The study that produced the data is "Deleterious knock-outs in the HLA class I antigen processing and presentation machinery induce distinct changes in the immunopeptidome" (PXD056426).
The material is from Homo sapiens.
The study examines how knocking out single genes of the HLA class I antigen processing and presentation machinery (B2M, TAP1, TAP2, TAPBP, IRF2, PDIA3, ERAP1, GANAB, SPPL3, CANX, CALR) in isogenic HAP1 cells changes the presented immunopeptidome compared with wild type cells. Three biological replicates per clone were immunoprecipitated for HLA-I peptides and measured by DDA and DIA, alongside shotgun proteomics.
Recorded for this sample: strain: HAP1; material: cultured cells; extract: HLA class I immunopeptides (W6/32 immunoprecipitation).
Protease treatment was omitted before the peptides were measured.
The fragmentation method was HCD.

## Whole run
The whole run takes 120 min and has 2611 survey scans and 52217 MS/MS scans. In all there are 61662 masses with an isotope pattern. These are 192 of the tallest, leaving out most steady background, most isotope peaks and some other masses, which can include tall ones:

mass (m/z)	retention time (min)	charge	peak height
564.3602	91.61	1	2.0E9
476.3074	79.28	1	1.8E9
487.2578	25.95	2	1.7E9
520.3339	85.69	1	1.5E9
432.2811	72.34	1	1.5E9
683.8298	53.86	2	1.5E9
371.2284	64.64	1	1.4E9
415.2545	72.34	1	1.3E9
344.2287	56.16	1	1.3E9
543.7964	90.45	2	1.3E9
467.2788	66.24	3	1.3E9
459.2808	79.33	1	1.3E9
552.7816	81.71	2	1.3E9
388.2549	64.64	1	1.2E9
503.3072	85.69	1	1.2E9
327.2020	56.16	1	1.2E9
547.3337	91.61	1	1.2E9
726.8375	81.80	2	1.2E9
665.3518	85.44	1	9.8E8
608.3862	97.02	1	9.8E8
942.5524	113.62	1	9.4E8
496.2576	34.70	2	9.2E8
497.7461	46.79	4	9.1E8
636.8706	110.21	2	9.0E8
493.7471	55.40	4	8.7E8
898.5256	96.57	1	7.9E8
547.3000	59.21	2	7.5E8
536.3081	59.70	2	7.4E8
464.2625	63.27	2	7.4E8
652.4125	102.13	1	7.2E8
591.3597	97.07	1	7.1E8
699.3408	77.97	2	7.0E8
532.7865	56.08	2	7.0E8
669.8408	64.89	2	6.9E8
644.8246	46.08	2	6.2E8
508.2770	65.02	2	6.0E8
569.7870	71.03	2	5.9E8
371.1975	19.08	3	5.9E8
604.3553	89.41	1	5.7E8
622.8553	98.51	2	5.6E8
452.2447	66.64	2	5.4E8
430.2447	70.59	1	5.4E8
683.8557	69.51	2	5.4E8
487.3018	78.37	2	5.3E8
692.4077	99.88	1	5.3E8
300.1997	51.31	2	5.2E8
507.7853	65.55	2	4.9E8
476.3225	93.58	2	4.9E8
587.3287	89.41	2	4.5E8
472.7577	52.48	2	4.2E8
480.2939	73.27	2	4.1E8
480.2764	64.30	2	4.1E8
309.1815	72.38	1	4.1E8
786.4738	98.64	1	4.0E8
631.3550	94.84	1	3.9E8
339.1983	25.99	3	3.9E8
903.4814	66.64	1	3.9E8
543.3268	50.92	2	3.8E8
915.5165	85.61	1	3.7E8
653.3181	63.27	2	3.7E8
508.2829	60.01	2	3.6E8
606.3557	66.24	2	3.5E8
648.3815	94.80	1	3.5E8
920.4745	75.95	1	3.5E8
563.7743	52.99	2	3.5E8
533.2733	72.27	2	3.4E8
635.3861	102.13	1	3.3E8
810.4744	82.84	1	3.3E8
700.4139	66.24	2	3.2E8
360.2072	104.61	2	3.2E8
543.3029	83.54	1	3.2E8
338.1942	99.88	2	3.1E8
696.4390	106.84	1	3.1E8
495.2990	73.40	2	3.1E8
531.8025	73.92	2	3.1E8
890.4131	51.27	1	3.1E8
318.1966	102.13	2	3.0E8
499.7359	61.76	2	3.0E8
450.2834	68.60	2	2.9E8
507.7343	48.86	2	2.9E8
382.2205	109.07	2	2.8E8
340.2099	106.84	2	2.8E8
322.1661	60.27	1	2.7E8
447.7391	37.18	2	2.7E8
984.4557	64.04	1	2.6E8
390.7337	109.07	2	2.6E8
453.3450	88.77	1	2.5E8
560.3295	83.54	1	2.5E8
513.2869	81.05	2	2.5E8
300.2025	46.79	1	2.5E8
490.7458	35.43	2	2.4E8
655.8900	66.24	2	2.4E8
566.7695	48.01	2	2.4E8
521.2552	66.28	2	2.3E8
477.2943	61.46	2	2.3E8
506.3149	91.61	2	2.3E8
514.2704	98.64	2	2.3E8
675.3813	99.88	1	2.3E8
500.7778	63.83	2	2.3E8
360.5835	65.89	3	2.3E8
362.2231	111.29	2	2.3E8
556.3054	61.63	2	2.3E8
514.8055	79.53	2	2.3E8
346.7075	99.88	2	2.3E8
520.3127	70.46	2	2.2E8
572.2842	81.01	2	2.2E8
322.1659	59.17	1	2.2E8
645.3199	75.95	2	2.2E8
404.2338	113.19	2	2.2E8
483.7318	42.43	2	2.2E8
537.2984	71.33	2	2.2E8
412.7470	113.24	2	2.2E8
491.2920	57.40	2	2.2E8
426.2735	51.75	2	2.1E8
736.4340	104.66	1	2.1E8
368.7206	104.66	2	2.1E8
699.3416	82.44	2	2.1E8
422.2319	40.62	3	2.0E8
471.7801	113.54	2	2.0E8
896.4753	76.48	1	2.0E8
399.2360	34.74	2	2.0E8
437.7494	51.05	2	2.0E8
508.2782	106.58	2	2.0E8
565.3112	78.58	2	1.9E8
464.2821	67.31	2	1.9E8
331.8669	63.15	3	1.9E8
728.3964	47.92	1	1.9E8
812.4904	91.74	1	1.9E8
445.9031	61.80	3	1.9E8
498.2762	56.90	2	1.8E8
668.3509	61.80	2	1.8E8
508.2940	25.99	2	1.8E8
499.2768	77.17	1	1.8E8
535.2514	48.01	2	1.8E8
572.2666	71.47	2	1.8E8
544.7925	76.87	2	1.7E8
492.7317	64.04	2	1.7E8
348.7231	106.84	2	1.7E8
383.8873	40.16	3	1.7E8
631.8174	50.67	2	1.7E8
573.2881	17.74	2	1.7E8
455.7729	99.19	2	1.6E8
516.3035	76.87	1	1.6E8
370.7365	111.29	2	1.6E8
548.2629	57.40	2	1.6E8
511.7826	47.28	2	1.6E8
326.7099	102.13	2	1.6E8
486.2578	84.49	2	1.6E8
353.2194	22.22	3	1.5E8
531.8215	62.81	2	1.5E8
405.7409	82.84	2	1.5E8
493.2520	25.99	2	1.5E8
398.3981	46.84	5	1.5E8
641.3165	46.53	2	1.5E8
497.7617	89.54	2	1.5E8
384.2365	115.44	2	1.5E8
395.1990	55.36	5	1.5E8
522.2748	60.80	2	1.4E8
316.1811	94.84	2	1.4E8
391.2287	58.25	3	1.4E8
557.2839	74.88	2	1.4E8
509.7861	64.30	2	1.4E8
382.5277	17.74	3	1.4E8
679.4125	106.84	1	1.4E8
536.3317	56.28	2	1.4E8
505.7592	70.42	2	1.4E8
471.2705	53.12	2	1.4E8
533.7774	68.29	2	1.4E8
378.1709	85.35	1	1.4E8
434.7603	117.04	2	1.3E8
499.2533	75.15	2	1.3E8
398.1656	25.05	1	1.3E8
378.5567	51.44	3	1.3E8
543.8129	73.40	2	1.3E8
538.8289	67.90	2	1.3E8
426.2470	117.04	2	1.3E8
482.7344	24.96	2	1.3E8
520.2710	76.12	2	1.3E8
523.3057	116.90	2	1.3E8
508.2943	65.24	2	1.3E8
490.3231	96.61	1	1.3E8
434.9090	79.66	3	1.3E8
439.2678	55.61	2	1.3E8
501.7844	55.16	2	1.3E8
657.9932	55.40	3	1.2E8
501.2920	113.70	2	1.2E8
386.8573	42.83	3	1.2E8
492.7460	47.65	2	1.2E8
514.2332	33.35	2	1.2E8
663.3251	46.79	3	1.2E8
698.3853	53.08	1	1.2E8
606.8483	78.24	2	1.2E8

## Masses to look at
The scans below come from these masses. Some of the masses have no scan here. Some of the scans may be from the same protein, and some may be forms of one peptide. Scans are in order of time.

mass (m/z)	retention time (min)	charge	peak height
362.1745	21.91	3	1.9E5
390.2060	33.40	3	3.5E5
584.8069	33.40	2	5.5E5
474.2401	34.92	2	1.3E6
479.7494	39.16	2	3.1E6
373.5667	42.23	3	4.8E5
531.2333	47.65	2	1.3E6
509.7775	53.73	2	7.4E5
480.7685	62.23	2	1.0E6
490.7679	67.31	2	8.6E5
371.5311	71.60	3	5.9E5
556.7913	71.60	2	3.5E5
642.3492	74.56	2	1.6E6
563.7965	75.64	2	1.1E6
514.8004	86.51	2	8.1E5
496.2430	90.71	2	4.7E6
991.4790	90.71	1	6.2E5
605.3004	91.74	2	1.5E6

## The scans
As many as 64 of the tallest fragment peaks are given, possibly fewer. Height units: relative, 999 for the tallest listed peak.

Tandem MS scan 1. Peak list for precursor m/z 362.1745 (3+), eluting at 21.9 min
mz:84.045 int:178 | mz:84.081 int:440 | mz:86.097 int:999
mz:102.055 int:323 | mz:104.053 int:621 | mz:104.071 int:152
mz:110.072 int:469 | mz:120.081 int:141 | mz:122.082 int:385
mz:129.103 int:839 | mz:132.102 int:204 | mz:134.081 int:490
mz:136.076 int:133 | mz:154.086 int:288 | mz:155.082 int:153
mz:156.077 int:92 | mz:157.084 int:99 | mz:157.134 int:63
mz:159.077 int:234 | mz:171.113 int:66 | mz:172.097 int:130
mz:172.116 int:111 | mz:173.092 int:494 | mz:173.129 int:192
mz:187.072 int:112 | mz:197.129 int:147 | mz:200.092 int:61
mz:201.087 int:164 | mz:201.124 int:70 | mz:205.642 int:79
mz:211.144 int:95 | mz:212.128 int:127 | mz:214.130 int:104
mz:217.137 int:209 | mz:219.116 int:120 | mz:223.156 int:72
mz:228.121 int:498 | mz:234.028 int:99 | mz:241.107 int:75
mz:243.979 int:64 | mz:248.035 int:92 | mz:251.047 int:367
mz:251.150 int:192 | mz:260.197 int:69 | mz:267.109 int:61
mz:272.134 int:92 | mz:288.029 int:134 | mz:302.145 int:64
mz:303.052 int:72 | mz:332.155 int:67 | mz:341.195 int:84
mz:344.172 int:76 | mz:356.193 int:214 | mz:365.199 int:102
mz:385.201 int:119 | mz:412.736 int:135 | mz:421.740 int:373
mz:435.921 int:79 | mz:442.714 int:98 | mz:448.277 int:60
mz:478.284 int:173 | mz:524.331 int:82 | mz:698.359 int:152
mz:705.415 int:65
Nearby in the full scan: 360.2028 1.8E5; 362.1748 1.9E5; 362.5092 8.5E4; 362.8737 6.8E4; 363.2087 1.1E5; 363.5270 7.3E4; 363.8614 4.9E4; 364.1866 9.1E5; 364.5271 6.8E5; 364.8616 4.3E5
Peak labels:
m/z 132.102: y1 +L
m/z 698.359: y6
m/z 385.201: y7^2 +A
m/z 442.714: y8^2 +D
m/z 201.087: b2 +AE
m/z 251.150: y2-H2O
m/z 173.092: a2
m/z 84.045: imm(E-H2O)
m/z 86.097: imm(L/I)
m/z 102.055: imm(E)
m/z 110.072: imm(H)
Top hit: AEDASGREHL 0.90
Protein: E3 ubiquitin-protein ligase FANCL (FANCL, Q9NW38)

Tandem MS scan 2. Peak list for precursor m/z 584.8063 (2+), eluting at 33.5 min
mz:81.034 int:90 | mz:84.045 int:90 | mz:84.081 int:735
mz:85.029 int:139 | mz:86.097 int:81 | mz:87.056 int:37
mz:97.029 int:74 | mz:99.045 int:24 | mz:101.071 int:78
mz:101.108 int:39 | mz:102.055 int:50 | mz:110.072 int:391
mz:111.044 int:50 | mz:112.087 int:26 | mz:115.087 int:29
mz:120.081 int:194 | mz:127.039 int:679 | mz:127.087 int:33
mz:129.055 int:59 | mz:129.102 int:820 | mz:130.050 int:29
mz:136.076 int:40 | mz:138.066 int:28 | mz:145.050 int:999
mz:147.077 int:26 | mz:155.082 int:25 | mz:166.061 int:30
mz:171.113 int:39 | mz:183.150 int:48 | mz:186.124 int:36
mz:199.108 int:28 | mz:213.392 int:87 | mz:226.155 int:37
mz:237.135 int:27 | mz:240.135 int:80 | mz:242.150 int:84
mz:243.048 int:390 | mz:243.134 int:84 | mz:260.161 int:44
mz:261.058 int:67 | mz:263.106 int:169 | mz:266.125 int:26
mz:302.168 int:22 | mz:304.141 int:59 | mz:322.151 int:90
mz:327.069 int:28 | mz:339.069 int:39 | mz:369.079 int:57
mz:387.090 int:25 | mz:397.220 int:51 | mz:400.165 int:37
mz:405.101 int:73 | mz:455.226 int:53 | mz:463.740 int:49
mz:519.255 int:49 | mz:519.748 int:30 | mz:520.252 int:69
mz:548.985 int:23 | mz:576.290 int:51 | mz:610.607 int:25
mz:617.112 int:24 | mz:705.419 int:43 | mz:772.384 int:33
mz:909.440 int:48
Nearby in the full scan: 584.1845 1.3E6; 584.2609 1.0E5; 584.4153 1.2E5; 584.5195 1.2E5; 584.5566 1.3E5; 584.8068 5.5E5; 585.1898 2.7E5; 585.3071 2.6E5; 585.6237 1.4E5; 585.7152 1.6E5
Peak labels:
m/z 260.161: y2 +QL
m/z 397.220: y3 +H
m/z 772.384: b7
m/z 909.440: b8 +H
m/z 455.226: b8^2
m/z 519.255: b9^2 +Q
m/z 242.150: y2-H2O
m/z 243.134: y2-NH3
m/z 240.135: b2-H2O
m/z 101.108: a1
m/z 576.290: p-NH3^2
m/z 84.045: imm(E-H2O)
m/z 84.081: imm(K-NH3)
m/z 86.097: imm(L/I)
m/z 101.071: imm(Q)
m/z 102.055: imm(E)
m/z 110.072: imm(H)
Top hit: KEDQGTIHQL 0.90
Protein: Paired amphipathic helix protein Sin3b (SIN3B, O75182)

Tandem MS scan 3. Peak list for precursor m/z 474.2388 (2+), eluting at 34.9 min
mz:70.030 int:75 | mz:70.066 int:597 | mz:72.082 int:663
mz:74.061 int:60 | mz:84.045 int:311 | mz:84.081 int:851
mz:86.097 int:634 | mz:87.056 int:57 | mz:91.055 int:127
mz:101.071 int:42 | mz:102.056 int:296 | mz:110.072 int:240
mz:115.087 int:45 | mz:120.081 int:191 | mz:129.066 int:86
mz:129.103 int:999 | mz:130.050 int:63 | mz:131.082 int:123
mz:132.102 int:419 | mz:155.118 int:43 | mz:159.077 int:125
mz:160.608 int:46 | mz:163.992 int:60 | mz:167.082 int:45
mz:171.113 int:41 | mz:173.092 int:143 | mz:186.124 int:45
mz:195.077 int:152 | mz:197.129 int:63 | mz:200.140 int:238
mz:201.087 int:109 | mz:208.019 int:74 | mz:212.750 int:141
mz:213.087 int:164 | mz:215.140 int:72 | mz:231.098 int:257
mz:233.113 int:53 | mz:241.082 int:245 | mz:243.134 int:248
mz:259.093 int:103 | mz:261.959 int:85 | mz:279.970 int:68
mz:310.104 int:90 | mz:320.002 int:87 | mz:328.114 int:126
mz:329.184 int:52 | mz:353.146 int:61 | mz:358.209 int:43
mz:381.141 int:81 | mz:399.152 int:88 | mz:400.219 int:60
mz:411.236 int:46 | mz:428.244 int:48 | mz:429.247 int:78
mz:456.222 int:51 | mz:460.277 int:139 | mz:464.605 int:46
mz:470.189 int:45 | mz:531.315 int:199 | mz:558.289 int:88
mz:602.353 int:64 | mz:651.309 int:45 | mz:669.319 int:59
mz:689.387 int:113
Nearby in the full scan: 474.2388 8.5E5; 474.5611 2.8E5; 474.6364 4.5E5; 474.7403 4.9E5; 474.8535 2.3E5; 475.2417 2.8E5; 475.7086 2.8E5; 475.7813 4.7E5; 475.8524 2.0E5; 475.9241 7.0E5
Peak labels:
m/z 132.102: y1 +L
m/z 460.277: y4 +KAE
m/z 531.315: y5 +A
m/z 602.353: y6 +A
m/z 689.387: y7 +S
m/z 259.093: b2 +EE
m/z 243.134: y2-H2O
m/z 241.082: b2-H2O
m/z 328.114: b3-H2O
m/z 399.152: b4-H2O
m/z 470.189: b5-H2O
m/z 669.319: b7-H2O
m/z 102.056: a1
m/z 231.098: a2
m/z 329.184: int. KAE
m/z 358.209: int. SAAK
m/z 400.219: int. AKAE
m/z 84.045: imm(E-H2O)
m/z 84.081: imm(K-NH3)
m/z 86.097: imm(L/I)
Top hit: EESAAKAEL 0.98
Protein: Pericentrin (PCNT, O95613)

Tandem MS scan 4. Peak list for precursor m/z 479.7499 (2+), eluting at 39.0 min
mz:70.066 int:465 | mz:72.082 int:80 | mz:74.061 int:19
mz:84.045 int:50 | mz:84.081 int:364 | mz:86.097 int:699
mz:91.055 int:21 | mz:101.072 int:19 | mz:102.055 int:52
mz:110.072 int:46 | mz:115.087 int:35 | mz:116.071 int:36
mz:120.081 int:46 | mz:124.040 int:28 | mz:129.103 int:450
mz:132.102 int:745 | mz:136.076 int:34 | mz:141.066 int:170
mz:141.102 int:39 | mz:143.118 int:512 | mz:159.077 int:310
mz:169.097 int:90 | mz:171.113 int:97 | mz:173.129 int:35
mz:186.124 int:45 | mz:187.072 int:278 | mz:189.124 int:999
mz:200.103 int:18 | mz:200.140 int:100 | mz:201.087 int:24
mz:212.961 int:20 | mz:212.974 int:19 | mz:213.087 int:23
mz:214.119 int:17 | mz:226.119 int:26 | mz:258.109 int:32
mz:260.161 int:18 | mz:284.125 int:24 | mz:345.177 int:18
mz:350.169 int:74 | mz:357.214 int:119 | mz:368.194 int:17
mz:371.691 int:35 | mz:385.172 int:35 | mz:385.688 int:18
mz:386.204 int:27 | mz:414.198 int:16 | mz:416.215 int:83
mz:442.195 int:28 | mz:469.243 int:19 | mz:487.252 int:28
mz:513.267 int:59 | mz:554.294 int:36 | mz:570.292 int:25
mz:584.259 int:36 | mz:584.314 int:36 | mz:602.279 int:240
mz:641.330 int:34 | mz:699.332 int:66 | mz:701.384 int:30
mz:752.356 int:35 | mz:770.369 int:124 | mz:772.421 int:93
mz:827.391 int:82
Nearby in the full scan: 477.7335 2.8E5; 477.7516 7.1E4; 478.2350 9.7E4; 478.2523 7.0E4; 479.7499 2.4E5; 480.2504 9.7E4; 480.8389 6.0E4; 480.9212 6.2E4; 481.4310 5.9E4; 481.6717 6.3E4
Peak labels:
m/z 132.102: y1 +L
m/z 189.124: y2 +G
m/z 260.161: y3 +A
m/z 357.214: y4 +P
m/z 701.384: y7 +KTD
m/z 772.421: y8 +A
m/z 187.072: b2 +GE
m/z 258.109: b3 +A
m/z 386.204: b4 +K
m/z 487.252: b5 +T
m/z 602.279: b6 +D
m/z 699.332: b7 +P
m/z 350.169: b7^2
m/z 770.369: b8 +A
m/z 385.688: b8^2
m/z 827.391: b9 +G
m/z 414.198: b9^2
m/z 171.113: y2-H2O
m/z 368.194: b4-H2O
m/z 469.243: b5-H2O
m/z 752.356: b8-H2O
m/z 159.077: a2
m/z 141.102: int. PA-CO
m/z 169.097: int. PA
m/z 200.140: int. AK
m/z 201.087: int. EA
m/z 213.087: int. DP
m/z 226.119: int. PAG
m/z 284.125: int. DPA
m/z 345.177: int. KTD
m/z 385.172: int. TDPA
m/z 416.215: int. AKTD
m/z 70.066: imm(P)
m/z 74.061: imm(T)
m/z 84.045: imm(E-H2O)
m/z 84.081: imm(K-NH3)
m/z 86.097: imm(L/I)
m/z 102.055: imm(E)
Top hit: GEAKTDPAGL 0.99
Protein: Polycomb group protein ASXL1 (ASXL1, Q8IXJ9)

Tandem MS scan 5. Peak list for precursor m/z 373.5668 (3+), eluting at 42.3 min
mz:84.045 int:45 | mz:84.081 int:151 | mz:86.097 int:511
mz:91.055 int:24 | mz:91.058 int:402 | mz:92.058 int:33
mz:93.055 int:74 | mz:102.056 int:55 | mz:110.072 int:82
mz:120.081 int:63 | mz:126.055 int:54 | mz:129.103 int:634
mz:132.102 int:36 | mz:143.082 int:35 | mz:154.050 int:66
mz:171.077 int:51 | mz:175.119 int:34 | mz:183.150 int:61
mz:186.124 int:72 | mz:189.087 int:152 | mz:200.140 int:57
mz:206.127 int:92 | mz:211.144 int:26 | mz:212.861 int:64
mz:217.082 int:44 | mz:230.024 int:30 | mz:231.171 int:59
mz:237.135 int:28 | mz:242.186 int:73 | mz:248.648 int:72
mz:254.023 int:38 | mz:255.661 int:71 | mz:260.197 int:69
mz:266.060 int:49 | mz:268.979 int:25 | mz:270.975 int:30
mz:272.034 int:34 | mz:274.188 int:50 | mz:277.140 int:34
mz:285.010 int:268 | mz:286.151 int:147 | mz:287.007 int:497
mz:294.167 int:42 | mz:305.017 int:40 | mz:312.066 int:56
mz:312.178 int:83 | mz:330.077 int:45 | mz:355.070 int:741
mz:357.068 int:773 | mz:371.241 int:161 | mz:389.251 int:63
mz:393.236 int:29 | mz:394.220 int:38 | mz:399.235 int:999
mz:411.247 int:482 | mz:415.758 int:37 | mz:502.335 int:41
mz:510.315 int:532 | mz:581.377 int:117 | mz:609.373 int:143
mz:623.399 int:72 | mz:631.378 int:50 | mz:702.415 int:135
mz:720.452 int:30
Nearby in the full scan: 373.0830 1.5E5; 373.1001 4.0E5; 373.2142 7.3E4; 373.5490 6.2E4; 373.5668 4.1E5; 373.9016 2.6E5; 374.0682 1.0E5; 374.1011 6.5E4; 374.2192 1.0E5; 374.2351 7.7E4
Peak labels:
m/z 274.188: y2 +RV
m/z 411.247: y3 +H
m/z 206.127: y3^2
m/z 510.315: y4 +V
m/z 255.661: y4^2
m/z 623.399: y5 +I
m/z 720.452: y6 +P
m/z 286.151: b2 +RE
m/z 399.235: b3 +I
m/z 248.648: b4^2 +P
m/z 609.373: b5 +I
m/z 393.236: y3-H2O
m/z 394.220: y3-NH3
m/z 371.241: a3
m/z 581.377: a5
m/z 84.045: imm(E-H2O)
m/z 86.097: imm(L/I)
m/z 102.056: imm(E)
m/z 110.072: imm(H)
Top hit: REIPIVHRV 0.99
Protein: Signal peptidase complex catalytic subunit SEC11A (SEC11A, P67812)

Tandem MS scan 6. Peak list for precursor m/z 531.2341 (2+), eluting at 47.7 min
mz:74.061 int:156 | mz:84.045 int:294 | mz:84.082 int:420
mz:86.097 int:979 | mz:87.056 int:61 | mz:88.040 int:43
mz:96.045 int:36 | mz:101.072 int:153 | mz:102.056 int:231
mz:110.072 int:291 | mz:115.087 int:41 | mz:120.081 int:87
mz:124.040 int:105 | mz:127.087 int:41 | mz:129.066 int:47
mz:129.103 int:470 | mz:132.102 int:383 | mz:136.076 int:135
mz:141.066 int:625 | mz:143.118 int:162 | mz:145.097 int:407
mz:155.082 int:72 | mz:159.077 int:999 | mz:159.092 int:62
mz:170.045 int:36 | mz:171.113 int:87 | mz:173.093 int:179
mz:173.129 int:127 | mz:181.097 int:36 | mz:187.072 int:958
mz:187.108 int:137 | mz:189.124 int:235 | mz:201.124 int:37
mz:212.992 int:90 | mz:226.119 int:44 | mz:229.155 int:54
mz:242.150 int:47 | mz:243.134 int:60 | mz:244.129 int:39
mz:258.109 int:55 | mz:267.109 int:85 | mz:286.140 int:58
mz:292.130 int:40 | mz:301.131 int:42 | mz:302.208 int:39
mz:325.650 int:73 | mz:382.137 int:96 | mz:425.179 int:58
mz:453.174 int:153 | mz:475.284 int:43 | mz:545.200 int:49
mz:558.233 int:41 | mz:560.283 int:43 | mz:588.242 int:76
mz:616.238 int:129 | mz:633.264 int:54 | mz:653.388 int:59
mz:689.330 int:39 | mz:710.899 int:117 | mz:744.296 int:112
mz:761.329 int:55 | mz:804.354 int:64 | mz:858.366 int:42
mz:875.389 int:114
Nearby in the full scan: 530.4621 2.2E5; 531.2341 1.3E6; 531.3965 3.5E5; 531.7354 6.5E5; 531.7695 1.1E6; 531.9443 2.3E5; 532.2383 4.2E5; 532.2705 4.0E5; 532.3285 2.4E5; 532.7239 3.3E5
Peak labels:
m/z 132.102: y1 +L
m/z 560.283: y4 +HYQ
m/z 689.330: y5 +E
m/z 804.354: y6 +D
m/z 875.389: y7 +A
m/z 187.072: b2 +GE
m/z 258.109: b3 +A
m/z 242.150: y2-H2O
m/z 243.134: y2-NH3
m/z 858.366: y7-NH3
m/z 159.077: a2
m/z 267.109: int. EH
m/z 292.130: int. YQ
m/z 301.131: int. HY
m/z 382.137: int. DEH
m/z 453.174: int. ADEH
m/z 545.200: int. DEHY
m/z 558.233: int. EHYQ
m/z 84.045: imm(E-H2O)
m/z 86.097: imm(L/I)
m/z 88.040: imm(D)
m/z 101.072: imm(Q)
m/z 102.056: imm(E)
m/z 110.072: imm(H)
m/z 136.076: imm(Y)
Top hit: GEADEHYQL 0.99
Protein: Histone-lysine N-methyltransferase 2A (KMT2A, Q03164)

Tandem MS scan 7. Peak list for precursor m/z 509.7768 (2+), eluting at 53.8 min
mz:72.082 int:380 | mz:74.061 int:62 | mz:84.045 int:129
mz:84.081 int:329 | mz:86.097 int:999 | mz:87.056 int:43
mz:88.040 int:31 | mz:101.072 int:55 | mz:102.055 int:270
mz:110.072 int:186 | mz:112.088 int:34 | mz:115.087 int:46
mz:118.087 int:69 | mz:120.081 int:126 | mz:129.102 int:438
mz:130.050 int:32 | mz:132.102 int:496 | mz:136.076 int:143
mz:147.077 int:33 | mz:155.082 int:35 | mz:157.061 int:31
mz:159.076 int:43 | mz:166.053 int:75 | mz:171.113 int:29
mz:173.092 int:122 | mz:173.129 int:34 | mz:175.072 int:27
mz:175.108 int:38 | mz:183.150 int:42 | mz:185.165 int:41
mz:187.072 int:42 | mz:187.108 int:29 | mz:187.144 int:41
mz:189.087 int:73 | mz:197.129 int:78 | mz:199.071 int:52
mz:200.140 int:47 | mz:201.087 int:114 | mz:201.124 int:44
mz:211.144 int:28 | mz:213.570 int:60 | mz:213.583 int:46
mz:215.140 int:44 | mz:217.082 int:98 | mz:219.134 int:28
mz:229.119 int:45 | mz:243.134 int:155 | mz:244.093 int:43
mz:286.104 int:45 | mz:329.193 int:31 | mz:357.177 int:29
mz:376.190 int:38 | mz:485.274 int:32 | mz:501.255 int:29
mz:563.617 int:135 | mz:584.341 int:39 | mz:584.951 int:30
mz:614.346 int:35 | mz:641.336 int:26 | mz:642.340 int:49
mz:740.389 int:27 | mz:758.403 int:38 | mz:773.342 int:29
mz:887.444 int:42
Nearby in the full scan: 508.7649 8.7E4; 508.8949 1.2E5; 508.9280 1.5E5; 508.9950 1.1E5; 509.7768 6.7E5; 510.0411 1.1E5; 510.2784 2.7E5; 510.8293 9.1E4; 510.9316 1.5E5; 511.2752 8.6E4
Peak labels:
m/z 132.102: y1 +I
m/z 485.274: b4
m/z 584.341: b5 +V
m/z 758.403: b7 +SS
m/z 887.444: b8 +E
m/z 243.134: y2-H2O
m/z 740.389: b7-H2O
m/z 501.255: p-NH3^2
m/z 357.177: int. LDQ
m/z 72.082: imm(V)
m/z 84.045: imm(E-H2O)
m/z 84.081: imm(K-NH3)
m/z 86.097: imm(L/I)
m/z 88.040: imm(D)
m/z 101.072: imm(Q)
m/z 102.055: imm(E)
Top hit: KLDQVSSEI 0.50
Protein: Very-long-chain 3-oxoacyl-CoA reductase (HSD17B12, Q53GQ0), if the peptide is right

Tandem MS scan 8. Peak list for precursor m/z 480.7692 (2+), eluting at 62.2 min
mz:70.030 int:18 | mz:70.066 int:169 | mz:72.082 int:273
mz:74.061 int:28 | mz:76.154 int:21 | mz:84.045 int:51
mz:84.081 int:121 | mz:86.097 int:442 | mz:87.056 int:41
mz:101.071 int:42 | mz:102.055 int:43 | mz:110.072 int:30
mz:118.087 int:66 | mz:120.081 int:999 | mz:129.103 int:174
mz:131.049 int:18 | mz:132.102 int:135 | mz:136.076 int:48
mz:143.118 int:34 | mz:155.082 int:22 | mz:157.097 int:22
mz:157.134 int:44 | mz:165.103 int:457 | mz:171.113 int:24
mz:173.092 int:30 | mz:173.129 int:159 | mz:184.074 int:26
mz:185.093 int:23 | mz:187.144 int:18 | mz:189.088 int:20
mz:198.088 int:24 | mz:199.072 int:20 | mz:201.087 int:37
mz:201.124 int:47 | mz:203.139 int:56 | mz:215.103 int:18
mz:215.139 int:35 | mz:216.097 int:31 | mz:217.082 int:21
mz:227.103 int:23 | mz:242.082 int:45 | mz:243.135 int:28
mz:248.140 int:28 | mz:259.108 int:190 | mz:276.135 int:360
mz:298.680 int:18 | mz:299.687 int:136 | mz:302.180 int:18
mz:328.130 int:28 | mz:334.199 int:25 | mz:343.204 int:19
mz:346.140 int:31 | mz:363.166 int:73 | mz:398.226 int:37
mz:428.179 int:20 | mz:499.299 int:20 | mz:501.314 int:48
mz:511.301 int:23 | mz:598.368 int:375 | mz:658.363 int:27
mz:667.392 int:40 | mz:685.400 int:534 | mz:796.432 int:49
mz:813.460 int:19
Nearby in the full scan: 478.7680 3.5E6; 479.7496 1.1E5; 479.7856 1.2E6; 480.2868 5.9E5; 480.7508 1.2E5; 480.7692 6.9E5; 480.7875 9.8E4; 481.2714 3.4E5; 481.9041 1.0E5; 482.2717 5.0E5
Peak labels:
m/z 118.087: y1 +V
m/z 501.314: y5
m/z 598.368: y6 +P
m/z 299.687: y6^2
m/z 685.400: y7 +S
m/z 343.204: y7^2
m/z 813.460: y8 +Q
m/z 276.135: b2 +FQ
m/z 363.166: b3 +S
m/z 157.097: y2-H2O
m/z 667.392: y7-H2O
m/z 334.199: y7-H2O^2
m/z 796.432: y8-NH3
m/z 398.226: y8-H2O^2
m/z 259.108: b2-NH3
m/z 346.140: b3-NH3
m/z 248.140: a2
m/z 143.118: int. GL-CO
m/z 155.082: int. PG
m/z 171.113: int. GL
m/z 185.093: int. SP
m/z 198.088: int. QS-H2O
m/z 216.097: int. QS
m/z 70.066: imm(P)
m/z 72.082: imm(V)
m/z 84.045: imm(Q-NH3)
m/z 86.097: imm(L/I)
m/z 101.071: imm(Q)
m/z 120.081: imm(F)
Top hit: FQSPGLRGV 0.99
Protein: Small integral membrane protein 8 (SMIM8, Q96KF7)

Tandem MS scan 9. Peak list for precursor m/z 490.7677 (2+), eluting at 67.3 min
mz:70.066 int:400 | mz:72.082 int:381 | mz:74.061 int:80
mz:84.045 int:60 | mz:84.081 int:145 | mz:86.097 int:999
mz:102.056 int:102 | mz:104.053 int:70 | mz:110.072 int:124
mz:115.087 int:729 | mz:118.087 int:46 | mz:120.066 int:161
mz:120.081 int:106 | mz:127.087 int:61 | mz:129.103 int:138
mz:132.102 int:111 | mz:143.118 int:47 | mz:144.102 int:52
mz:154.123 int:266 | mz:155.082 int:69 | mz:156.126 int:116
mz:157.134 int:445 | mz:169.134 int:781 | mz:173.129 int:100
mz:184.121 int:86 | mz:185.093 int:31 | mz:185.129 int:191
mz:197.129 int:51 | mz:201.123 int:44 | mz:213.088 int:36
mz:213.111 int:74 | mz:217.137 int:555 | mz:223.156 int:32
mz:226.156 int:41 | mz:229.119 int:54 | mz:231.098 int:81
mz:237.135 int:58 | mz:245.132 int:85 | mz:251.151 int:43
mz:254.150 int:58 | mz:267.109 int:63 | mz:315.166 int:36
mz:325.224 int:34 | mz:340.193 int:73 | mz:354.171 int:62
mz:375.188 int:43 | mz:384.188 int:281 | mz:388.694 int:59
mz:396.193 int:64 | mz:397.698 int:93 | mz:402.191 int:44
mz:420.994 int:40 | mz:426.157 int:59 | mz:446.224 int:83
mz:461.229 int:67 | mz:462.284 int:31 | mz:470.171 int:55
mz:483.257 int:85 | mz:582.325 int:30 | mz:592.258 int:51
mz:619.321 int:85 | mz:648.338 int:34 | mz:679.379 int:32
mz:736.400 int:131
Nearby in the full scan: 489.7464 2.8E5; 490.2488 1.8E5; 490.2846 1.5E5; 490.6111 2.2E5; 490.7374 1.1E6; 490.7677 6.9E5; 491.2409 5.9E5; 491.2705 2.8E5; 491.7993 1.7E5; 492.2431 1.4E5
Peak labels:
m/z 118.087: y1 +V
m/z 384.188: y3 +HE
m/z 483.257: y4 +V
m/z 582.325: y5 +V
m/z 679.379: y6 +P
m/z 340.193: y6^2
m/z 736.400: y7 +G
m/z 245.132: b2 +LM
m/z 229.119: y2-H2O
m/z 217.137: a2
m/z 254.150: int. GPV
m/z 70.066: imm(P)
m/z 72.082: imm(V)
m/z 84.045: imm(E-H2O)
m/z 86.097: imm(L/I)
m/z 102.056: imm(E)
m/z 104.053: imm(M)
m/z 110.072: imm(H)
Top hit: LMGPVVHEV 0.99
Protein: Pericentrin (PCNT, O95613)

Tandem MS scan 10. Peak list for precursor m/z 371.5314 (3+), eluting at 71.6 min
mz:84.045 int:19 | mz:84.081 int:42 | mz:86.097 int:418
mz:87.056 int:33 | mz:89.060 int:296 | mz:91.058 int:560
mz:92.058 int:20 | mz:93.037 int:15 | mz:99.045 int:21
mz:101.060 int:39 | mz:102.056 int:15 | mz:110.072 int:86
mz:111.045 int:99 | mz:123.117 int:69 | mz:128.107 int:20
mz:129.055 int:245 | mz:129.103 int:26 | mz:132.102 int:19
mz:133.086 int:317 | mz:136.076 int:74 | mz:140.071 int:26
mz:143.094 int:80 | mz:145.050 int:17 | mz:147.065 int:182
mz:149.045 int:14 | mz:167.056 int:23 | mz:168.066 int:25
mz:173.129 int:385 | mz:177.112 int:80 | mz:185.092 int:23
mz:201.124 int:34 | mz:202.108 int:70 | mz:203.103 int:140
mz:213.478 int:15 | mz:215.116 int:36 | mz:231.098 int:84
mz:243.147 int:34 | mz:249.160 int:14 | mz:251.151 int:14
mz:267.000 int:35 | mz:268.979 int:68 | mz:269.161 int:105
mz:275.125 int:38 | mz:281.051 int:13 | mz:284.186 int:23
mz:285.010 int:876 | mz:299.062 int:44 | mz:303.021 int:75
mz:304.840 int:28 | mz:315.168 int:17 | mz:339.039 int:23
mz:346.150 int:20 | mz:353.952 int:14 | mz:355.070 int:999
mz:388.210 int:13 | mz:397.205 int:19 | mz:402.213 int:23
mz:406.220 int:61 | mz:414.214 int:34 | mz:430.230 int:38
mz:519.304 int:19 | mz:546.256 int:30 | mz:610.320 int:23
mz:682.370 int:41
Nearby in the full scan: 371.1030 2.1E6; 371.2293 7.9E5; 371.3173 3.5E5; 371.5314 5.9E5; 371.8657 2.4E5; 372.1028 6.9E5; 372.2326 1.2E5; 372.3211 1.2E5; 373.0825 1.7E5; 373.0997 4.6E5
Peak labels:
m/z 132.102: y1 +L
m/z 269.161: y2 +H
m/z 406.220: y3 +H
m/z 519.304: y4 +I
m/z 682.370: y5 +Y
m/z 201.124: b2 +SL
m/z 251.151: y2-H2O
m/z 388.210: y3-H2O
m/z 397.205: y6-H2O^2
m/z 173.129: a2
m/z 84.045: imm(E-H2O)
m/z 86.097: imm(L/I)
m/z 102.056: imm(E)
m/z 110.072: imm(H)
m/z 136.076: imm(Y)
Top hit: SLTEYIHHL 0.99
Protein: Pericentrin (PCNT, O95613)

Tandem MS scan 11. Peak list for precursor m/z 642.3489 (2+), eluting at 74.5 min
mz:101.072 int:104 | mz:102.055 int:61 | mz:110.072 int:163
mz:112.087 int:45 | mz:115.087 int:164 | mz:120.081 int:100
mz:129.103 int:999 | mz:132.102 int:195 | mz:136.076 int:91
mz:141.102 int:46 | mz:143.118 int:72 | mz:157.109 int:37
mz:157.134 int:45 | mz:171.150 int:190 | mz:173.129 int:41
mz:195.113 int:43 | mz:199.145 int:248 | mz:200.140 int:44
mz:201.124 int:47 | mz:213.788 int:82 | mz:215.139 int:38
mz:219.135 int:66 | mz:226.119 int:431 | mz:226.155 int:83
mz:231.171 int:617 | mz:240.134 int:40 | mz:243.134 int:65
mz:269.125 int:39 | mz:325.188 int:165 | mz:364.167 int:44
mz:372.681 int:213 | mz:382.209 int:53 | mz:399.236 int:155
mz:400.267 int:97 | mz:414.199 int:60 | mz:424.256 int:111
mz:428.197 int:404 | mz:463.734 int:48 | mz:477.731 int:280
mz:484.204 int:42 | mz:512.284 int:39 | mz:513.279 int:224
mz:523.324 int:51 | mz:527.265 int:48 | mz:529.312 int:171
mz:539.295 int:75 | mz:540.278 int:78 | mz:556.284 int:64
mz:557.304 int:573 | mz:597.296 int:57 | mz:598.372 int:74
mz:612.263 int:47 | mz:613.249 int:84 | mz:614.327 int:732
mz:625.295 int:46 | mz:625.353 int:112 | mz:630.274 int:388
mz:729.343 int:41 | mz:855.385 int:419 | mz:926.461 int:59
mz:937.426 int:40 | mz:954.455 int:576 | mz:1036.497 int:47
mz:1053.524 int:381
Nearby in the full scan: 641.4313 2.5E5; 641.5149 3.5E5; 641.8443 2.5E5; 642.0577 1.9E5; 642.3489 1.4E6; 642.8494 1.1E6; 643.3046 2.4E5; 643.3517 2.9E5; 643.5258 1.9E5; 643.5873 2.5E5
Peak labels:
m/z 132.102: y1 +L
m/z 231.171: y2 +V
m/z 630.274: b5
m/z 364.167: b6^2 +P
m/z 855.385: b7 +Q
m/z 428.197: b7^2
m/z 954.455: b8 +V
m/z 477.731: b8^2
m/z 1053.524: b9 +V
m/z 527.265: b9^2
m/z 240.134: b2-H2O
m/z 484.204: b4-H2O
m/z 612.263: b5-H2O
m/z 613.249: b5-NH3
m/z 937.426: b8-NH3
m/z 1036.497: b9-NH3
m/z 926.461: a8
m/z 325.188: int. PQV
m/z 424.256: int. PQVV
m/z 523.324: int. PQVVV
m/z 101.072: imm(Q)
m/z 102.055: imm(E)
Top hit: KEDEQPQVVVL 0.99
Protein: Uncharacterized protein KIAA1143 (KIAA1143, Q96AT1)

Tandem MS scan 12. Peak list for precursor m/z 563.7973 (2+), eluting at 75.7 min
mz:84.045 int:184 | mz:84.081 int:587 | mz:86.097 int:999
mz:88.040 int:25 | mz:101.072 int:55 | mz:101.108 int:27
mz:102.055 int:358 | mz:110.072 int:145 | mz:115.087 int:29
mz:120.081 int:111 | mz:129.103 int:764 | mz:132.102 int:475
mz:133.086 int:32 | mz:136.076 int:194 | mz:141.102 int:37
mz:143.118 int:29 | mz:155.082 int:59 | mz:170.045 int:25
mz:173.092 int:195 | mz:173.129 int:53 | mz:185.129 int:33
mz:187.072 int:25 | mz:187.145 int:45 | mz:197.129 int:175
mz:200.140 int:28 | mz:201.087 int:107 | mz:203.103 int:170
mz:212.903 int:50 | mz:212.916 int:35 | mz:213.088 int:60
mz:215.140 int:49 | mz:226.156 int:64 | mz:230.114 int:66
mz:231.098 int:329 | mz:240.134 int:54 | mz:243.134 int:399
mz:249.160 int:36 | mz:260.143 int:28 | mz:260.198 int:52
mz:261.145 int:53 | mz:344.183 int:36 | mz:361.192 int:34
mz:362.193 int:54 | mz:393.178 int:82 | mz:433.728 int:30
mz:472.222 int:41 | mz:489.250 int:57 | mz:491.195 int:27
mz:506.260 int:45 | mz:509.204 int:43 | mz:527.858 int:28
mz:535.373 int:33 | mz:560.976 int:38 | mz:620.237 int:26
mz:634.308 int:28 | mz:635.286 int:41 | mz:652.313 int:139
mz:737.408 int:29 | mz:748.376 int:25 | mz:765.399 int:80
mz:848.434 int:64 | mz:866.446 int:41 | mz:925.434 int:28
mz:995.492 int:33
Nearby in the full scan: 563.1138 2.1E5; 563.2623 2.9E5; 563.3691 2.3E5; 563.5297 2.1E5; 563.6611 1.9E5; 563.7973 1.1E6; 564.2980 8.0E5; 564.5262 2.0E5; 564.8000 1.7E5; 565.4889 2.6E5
Peak labels:
m/z 132.102: y1 +L
m/z 261.145: y2 +E
m/z 362.193: y3 +T
m/z 260.143: b2 +KM
m/z 361.192: b3 +T
m/z 489.250: b4 +Q
m/z 652.313: b5 +Y
m/z 765.399: b6 +I
m/z 866.446: b7 +T
m/z 433.728: b7^2
m/z 995.492: b8 +E
m/z 243.134: y2-H2O
m/z 344.183: y3-H2O
m/z 472.222: b4-NH3
m/z 634.308: b5-H2O
m/z 635.286: b5-NH3
m/z 748.376: b6-NH3
m/z 848.434: b7-H2O
m/z 101.108: a1
m/z 737.408: a6
m/z 393.178: int. TQY
m/z 506.260: int. TQYI
m/z 84.045: imm(E-H2O)
m/z 84.081: imm(K-NH3)
m/z 86.097: imm(L/I)
m/z 101.072: imm(Q)
m/z 102.055: imm(E)
m/z 136.076: imm(Y)
Top hit: KMTQYITEL 0.99
Protein: Aryl hydrocarbon receptor nuclear translocator 2 (ARNT2, Q9HBZ2)

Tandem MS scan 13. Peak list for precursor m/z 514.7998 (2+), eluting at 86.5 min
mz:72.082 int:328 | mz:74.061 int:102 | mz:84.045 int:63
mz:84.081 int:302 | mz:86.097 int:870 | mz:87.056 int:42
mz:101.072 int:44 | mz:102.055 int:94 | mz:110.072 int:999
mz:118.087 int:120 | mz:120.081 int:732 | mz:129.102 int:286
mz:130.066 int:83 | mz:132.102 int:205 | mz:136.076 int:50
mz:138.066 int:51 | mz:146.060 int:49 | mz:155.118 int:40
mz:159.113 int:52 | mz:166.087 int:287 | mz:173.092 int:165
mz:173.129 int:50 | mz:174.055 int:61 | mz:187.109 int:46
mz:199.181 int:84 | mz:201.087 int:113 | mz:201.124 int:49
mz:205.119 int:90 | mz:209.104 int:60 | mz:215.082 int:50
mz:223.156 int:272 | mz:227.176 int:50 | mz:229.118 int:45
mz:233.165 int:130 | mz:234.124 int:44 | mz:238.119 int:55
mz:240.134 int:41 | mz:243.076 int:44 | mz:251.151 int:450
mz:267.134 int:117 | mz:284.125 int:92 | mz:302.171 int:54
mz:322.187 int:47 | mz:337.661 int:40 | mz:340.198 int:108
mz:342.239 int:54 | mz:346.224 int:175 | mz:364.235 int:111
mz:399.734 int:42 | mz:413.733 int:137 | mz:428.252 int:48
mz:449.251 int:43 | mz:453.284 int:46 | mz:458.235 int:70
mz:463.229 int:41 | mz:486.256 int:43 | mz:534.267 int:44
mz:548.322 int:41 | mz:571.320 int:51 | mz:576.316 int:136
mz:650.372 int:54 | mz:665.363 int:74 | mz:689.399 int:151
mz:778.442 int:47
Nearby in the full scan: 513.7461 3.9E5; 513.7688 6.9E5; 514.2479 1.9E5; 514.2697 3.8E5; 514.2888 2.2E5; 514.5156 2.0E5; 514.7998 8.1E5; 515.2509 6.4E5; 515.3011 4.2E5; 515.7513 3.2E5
Peak labels:
m/z 132.102: y1 +L
m/z 340.198: y3 +HA
m/z 453.284: y4 +L
m/z 665.363: y6 +PD
m/z 778.442: y7 +L
m/z 251.151: b2 +HL
m/z 364.235: b3 +L
m/z 576.316: b5 +PD
m/z 689.399: b6 +L
m/z 413.733: b7^2 +H
m/z 449.251: b8^2 +A
m/z 322.187: y3-H2O
m/z 346.224: b3-H2O
m/z 223.156: a2
m/z 548.322: a5
m/z 199.181: int. LL-CO
m/z 201.124: int. DL-CO
m/z 209.104: int. HA
m/z 227.176: int. LL
m/z 229.118: int. DL
m/z 463.229: int. PDLH
m/z 534.267: int. PDLHA
m/z 86.097: imm(L/I)
m/z 110.072: imm(H)
Top hit: HLLPDLHAL 0.99
Protein: NHL repeat-containing protein 2 (NHLRC2, Q8NBF2)

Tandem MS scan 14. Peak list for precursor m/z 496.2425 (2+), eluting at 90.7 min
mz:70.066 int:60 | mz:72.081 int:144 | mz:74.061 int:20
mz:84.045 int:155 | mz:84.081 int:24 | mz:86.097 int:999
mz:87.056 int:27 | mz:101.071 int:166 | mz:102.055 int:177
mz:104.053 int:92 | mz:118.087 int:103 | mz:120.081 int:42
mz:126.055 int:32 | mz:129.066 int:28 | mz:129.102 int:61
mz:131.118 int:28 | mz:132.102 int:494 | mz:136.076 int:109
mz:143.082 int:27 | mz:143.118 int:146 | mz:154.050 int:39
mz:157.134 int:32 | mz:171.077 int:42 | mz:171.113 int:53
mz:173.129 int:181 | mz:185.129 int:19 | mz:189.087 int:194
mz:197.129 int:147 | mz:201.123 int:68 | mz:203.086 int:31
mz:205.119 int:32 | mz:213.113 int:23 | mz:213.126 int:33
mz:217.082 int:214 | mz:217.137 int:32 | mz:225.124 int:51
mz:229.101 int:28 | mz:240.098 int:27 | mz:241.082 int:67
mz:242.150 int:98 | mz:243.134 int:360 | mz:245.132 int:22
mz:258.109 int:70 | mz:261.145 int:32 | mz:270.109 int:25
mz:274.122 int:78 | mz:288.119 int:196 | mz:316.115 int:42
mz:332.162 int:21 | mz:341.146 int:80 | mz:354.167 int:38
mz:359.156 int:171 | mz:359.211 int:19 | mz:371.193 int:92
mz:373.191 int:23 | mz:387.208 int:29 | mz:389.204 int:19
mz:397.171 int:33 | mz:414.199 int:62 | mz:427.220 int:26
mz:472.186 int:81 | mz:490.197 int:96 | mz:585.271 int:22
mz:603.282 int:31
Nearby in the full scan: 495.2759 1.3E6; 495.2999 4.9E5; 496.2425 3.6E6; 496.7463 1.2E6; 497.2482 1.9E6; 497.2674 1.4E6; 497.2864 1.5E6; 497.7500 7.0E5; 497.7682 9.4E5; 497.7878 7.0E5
Peak labels:
m/z 132.102: y1 +L
m/z 261.145: y2 +E
m/z 389.204: y3 +Q
m/z 217.082: b2 +SE
m/z 288.119: b3 +A
m/z 359.156: b4 +A
m/z 490.197: b5 +M
m/z 603.282: b6 +L
m/z 243.134: y2-H2O
m/z 371.193: y3-H2O
m/z 270.109: b3-H2O
m/z 341.146: b4-H2O
m/z 472.186: b5-H2O
m/z 585.271: b6-H2O
m/z 189.087: a2
m/z 143.082: int. AA
m/z 203.086: int. AM
m/z 217.137: int. ML-CO
m/z 240.098: int. QE-H2O
m/z 242.150: int. LQ
m/z 245.132: int. ML
m/z 258.109: int. QE
m/z 274.122: int. AAM
m/z 373.191: int. MLQ
m/z 387.208: int. AAML
m/z 84.045: imm(E-H2O)
m/z 86.097: imm(L/I)
m/z 101.071: imm(Q)
m/z 102.055: imm(E)
m/z 104.053: imm(M)
Top hit: SEAAMLQEL 0.99
Protein: Protein arginine N-methyltransferase 5 (PRMT5, O14744)

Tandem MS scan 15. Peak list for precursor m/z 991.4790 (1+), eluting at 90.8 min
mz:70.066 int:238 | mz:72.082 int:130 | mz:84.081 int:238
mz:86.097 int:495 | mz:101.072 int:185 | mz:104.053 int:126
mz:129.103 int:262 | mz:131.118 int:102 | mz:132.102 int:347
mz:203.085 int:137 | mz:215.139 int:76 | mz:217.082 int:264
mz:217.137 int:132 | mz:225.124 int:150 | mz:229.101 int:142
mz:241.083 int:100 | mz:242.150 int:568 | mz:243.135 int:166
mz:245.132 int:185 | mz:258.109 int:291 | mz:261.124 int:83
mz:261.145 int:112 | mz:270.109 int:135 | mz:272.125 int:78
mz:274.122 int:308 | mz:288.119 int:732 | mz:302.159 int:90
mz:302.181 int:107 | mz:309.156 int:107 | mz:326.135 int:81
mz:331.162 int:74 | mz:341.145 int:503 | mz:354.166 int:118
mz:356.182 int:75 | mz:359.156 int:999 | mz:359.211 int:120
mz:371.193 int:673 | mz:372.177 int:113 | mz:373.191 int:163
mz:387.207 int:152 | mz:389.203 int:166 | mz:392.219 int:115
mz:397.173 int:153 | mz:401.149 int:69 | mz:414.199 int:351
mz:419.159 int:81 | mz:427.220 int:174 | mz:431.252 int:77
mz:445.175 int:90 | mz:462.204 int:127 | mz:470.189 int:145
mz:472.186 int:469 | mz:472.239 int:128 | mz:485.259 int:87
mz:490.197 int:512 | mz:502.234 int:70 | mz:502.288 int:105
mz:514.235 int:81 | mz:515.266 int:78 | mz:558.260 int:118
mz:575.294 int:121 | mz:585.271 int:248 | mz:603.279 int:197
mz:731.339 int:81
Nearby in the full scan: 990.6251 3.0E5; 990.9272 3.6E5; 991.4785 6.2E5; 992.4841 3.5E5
The same neutral mass as scan 14, at another charge and at about the same time. Recurring here: scan 14's b2, b3, b4, b5, b6, y1, y2 and y3.
Peak labels:
m/z 132.102: y1 +L
m/z 261.145: y2 +E
m/z 389.203: y3 +Q
m/z 502.288: y4 +L
m/z 217.082: b2 +SE
m/z 288.119: b3 +A
m/z 359.156: b4 +A
m/z 490.197: b5 +M
m/z 603.279: b6 +L
m/z 731.339: b7 +Q
m/z 243.135: y2-H2O
m/z 371.193: y3-H2O
m/z 485.259: y4-NH3
m/z 341.145: b4-H2O
m/z 472.186: b5-H2O
m/z 585.271: b6-H2O
m/z 331.162: a4
m/z 462.204: a5
m/z 203.085: int. AM
m/z 217.137: int. ML-CO
m/z 242.150: int. LQ
m/z 245.132: int. ML
m/z 258.109: int. QE
m/z 272.125: int. EAA
m/z 274.122: int. AAM
m/z 373.191: int. MLQ
m/z 387.207: int. AAML
m/z 502.234: int. MLQE
m/z 86.097: imm(L/I)
m/z 101.072: imm(Q)
m/z 104.053: imm(M)
Top hit: SEAAMLQEL 0.99
Protein: Protein arginine N-methyltransferase 5 (PRMT5, O14744)

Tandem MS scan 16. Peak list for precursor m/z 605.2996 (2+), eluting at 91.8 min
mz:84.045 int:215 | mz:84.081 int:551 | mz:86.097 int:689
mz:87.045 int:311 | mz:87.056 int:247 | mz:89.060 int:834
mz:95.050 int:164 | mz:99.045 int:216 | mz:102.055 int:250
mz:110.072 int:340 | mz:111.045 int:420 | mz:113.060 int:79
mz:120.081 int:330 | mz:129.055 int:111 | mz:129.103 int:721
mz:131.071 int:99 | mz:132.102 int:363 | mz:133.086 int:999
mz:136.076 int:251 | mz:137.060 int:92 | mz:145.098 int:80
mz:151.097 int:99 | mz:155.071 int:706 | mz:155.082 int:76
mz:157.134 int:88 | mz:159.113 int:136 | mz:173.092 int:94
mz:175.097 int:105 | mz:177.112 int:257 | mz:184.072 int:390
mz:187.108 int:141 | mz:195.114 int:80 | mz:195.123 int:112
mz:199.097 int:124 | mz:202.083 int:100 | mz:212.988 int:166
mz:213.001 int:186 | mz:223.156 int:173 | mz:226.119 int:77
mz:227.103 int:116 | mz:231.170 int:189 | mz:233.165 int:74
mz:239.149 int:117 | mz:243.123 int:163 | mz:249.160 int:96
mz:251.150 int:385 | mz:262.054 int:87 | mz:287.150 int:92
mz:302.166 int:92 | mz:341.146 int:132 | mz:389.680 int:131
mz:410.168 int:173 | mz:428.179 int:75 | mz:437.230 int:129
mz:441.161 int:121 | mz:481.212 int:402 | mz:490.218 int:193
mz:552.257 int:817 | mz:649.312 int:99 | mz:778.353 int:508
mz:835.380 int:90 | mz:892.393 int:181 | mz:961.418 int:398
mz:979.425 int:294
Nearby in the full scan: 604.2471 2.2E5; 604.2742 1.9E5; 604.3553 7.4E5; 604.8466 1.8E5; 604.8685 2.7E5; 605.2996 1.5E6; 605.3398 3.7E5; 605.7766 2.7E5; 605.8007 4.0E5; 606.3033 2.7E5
Peak labels:
m/z 132.102: y1 +L
m/z 231.170: y2 +V
m/z 251.150: b2 +HL
m/z 437.230: b3 +W
m/z 552.257: b4 +D
m/z 649.312: b5 +P
m/z 778.353: b6 +E
m/z 389.680: b6^2
m/z 892.393: b7 +N
m/z 979.425: b8 +S
m/z 490.218: b8^2
m/z 961.418: b8-H2O
m/z 481.212: b8-H2O^2
m/z 223.156: a2
m/z 341.146: int. PEN
m/z 428.179: int. PENS
m/z 84.045: imm(E-H2O)
m/z 86.097: imm(L/I)
m/z 87.056: imm(N)
m/z 102.055: imm(E)
m/z 110.072: imm(H)
Top hit: HLWDPENSVL 0.99
Protein: E3 ubiquitin-protein ligase FANCL (FANCL, Q9NW38)

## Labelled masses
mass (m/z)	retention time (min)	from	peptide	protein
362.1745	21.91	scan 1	AEDASGREHL	FANCL
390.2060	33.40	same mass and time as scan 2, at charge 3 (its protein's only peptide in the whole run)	KEDQGTIHQL	SIN3B (rests on one peptide)
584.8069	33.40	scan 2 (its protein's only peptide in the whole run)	KEDQGTIHQL	SIN3B (rests on one peptide)
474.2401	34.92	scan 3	EESAAKAEL	PCNT
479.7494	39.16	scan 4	GEAKTDPAGL	ASXL1
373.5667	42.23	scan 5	REIPIVHRV	SEC11A
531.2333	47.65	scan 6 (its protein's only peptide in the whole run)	GEADEHYQL	KMT2A (rests on one peptide)
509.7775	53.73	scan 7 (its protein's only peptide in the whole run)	KLDQVSSEI (only a guess)	HSD17B12, if the peptide is right (rests on one peptide)
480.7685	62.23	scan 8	FQSPGLRGV	SMIM8
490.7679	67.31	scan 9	LMGPVVHEV	PCNT
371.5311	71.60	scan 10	SLTEYIHHL	PCNT
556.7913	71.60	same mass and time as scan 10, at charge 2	SLTEYIHHL	PCNT
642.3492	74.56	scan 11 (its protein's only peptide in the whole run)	KEDEQPQVVVL	KIAA1143 (rests on one peptide)
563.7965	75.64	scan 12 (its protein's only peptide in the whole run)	KMTQYITEL	ARNT2 (rests on one peptide)
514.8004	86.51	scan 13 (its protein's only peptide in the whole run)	HLLPDLHAL	NHLRC2 (rests on one peptide)
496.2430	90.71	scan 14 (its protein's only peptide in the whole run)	SEAAMLQEL	PRMT5 (rests on one peptide)
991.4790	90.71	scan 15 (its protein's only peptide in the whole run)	SEAAMLQEL	PRMT5 (rests on one peptide)
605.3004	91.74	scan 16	HLWDPENSVL	FANCL

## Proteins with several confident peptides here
- Scans 1 and 16: 2 peptides of E3 ubiquitin-protein ligase FANCL (FANCL, Q9NW38). These scans cover residues 140-149 and 272-281 of its 375 residues.
- Scans 3, 9 and 10: 3 peptides of Pericentrin (PCNT, O95613). These scans cover residues 1318-1326, 1755-1763 and 3302-3310 of its 3336 residues.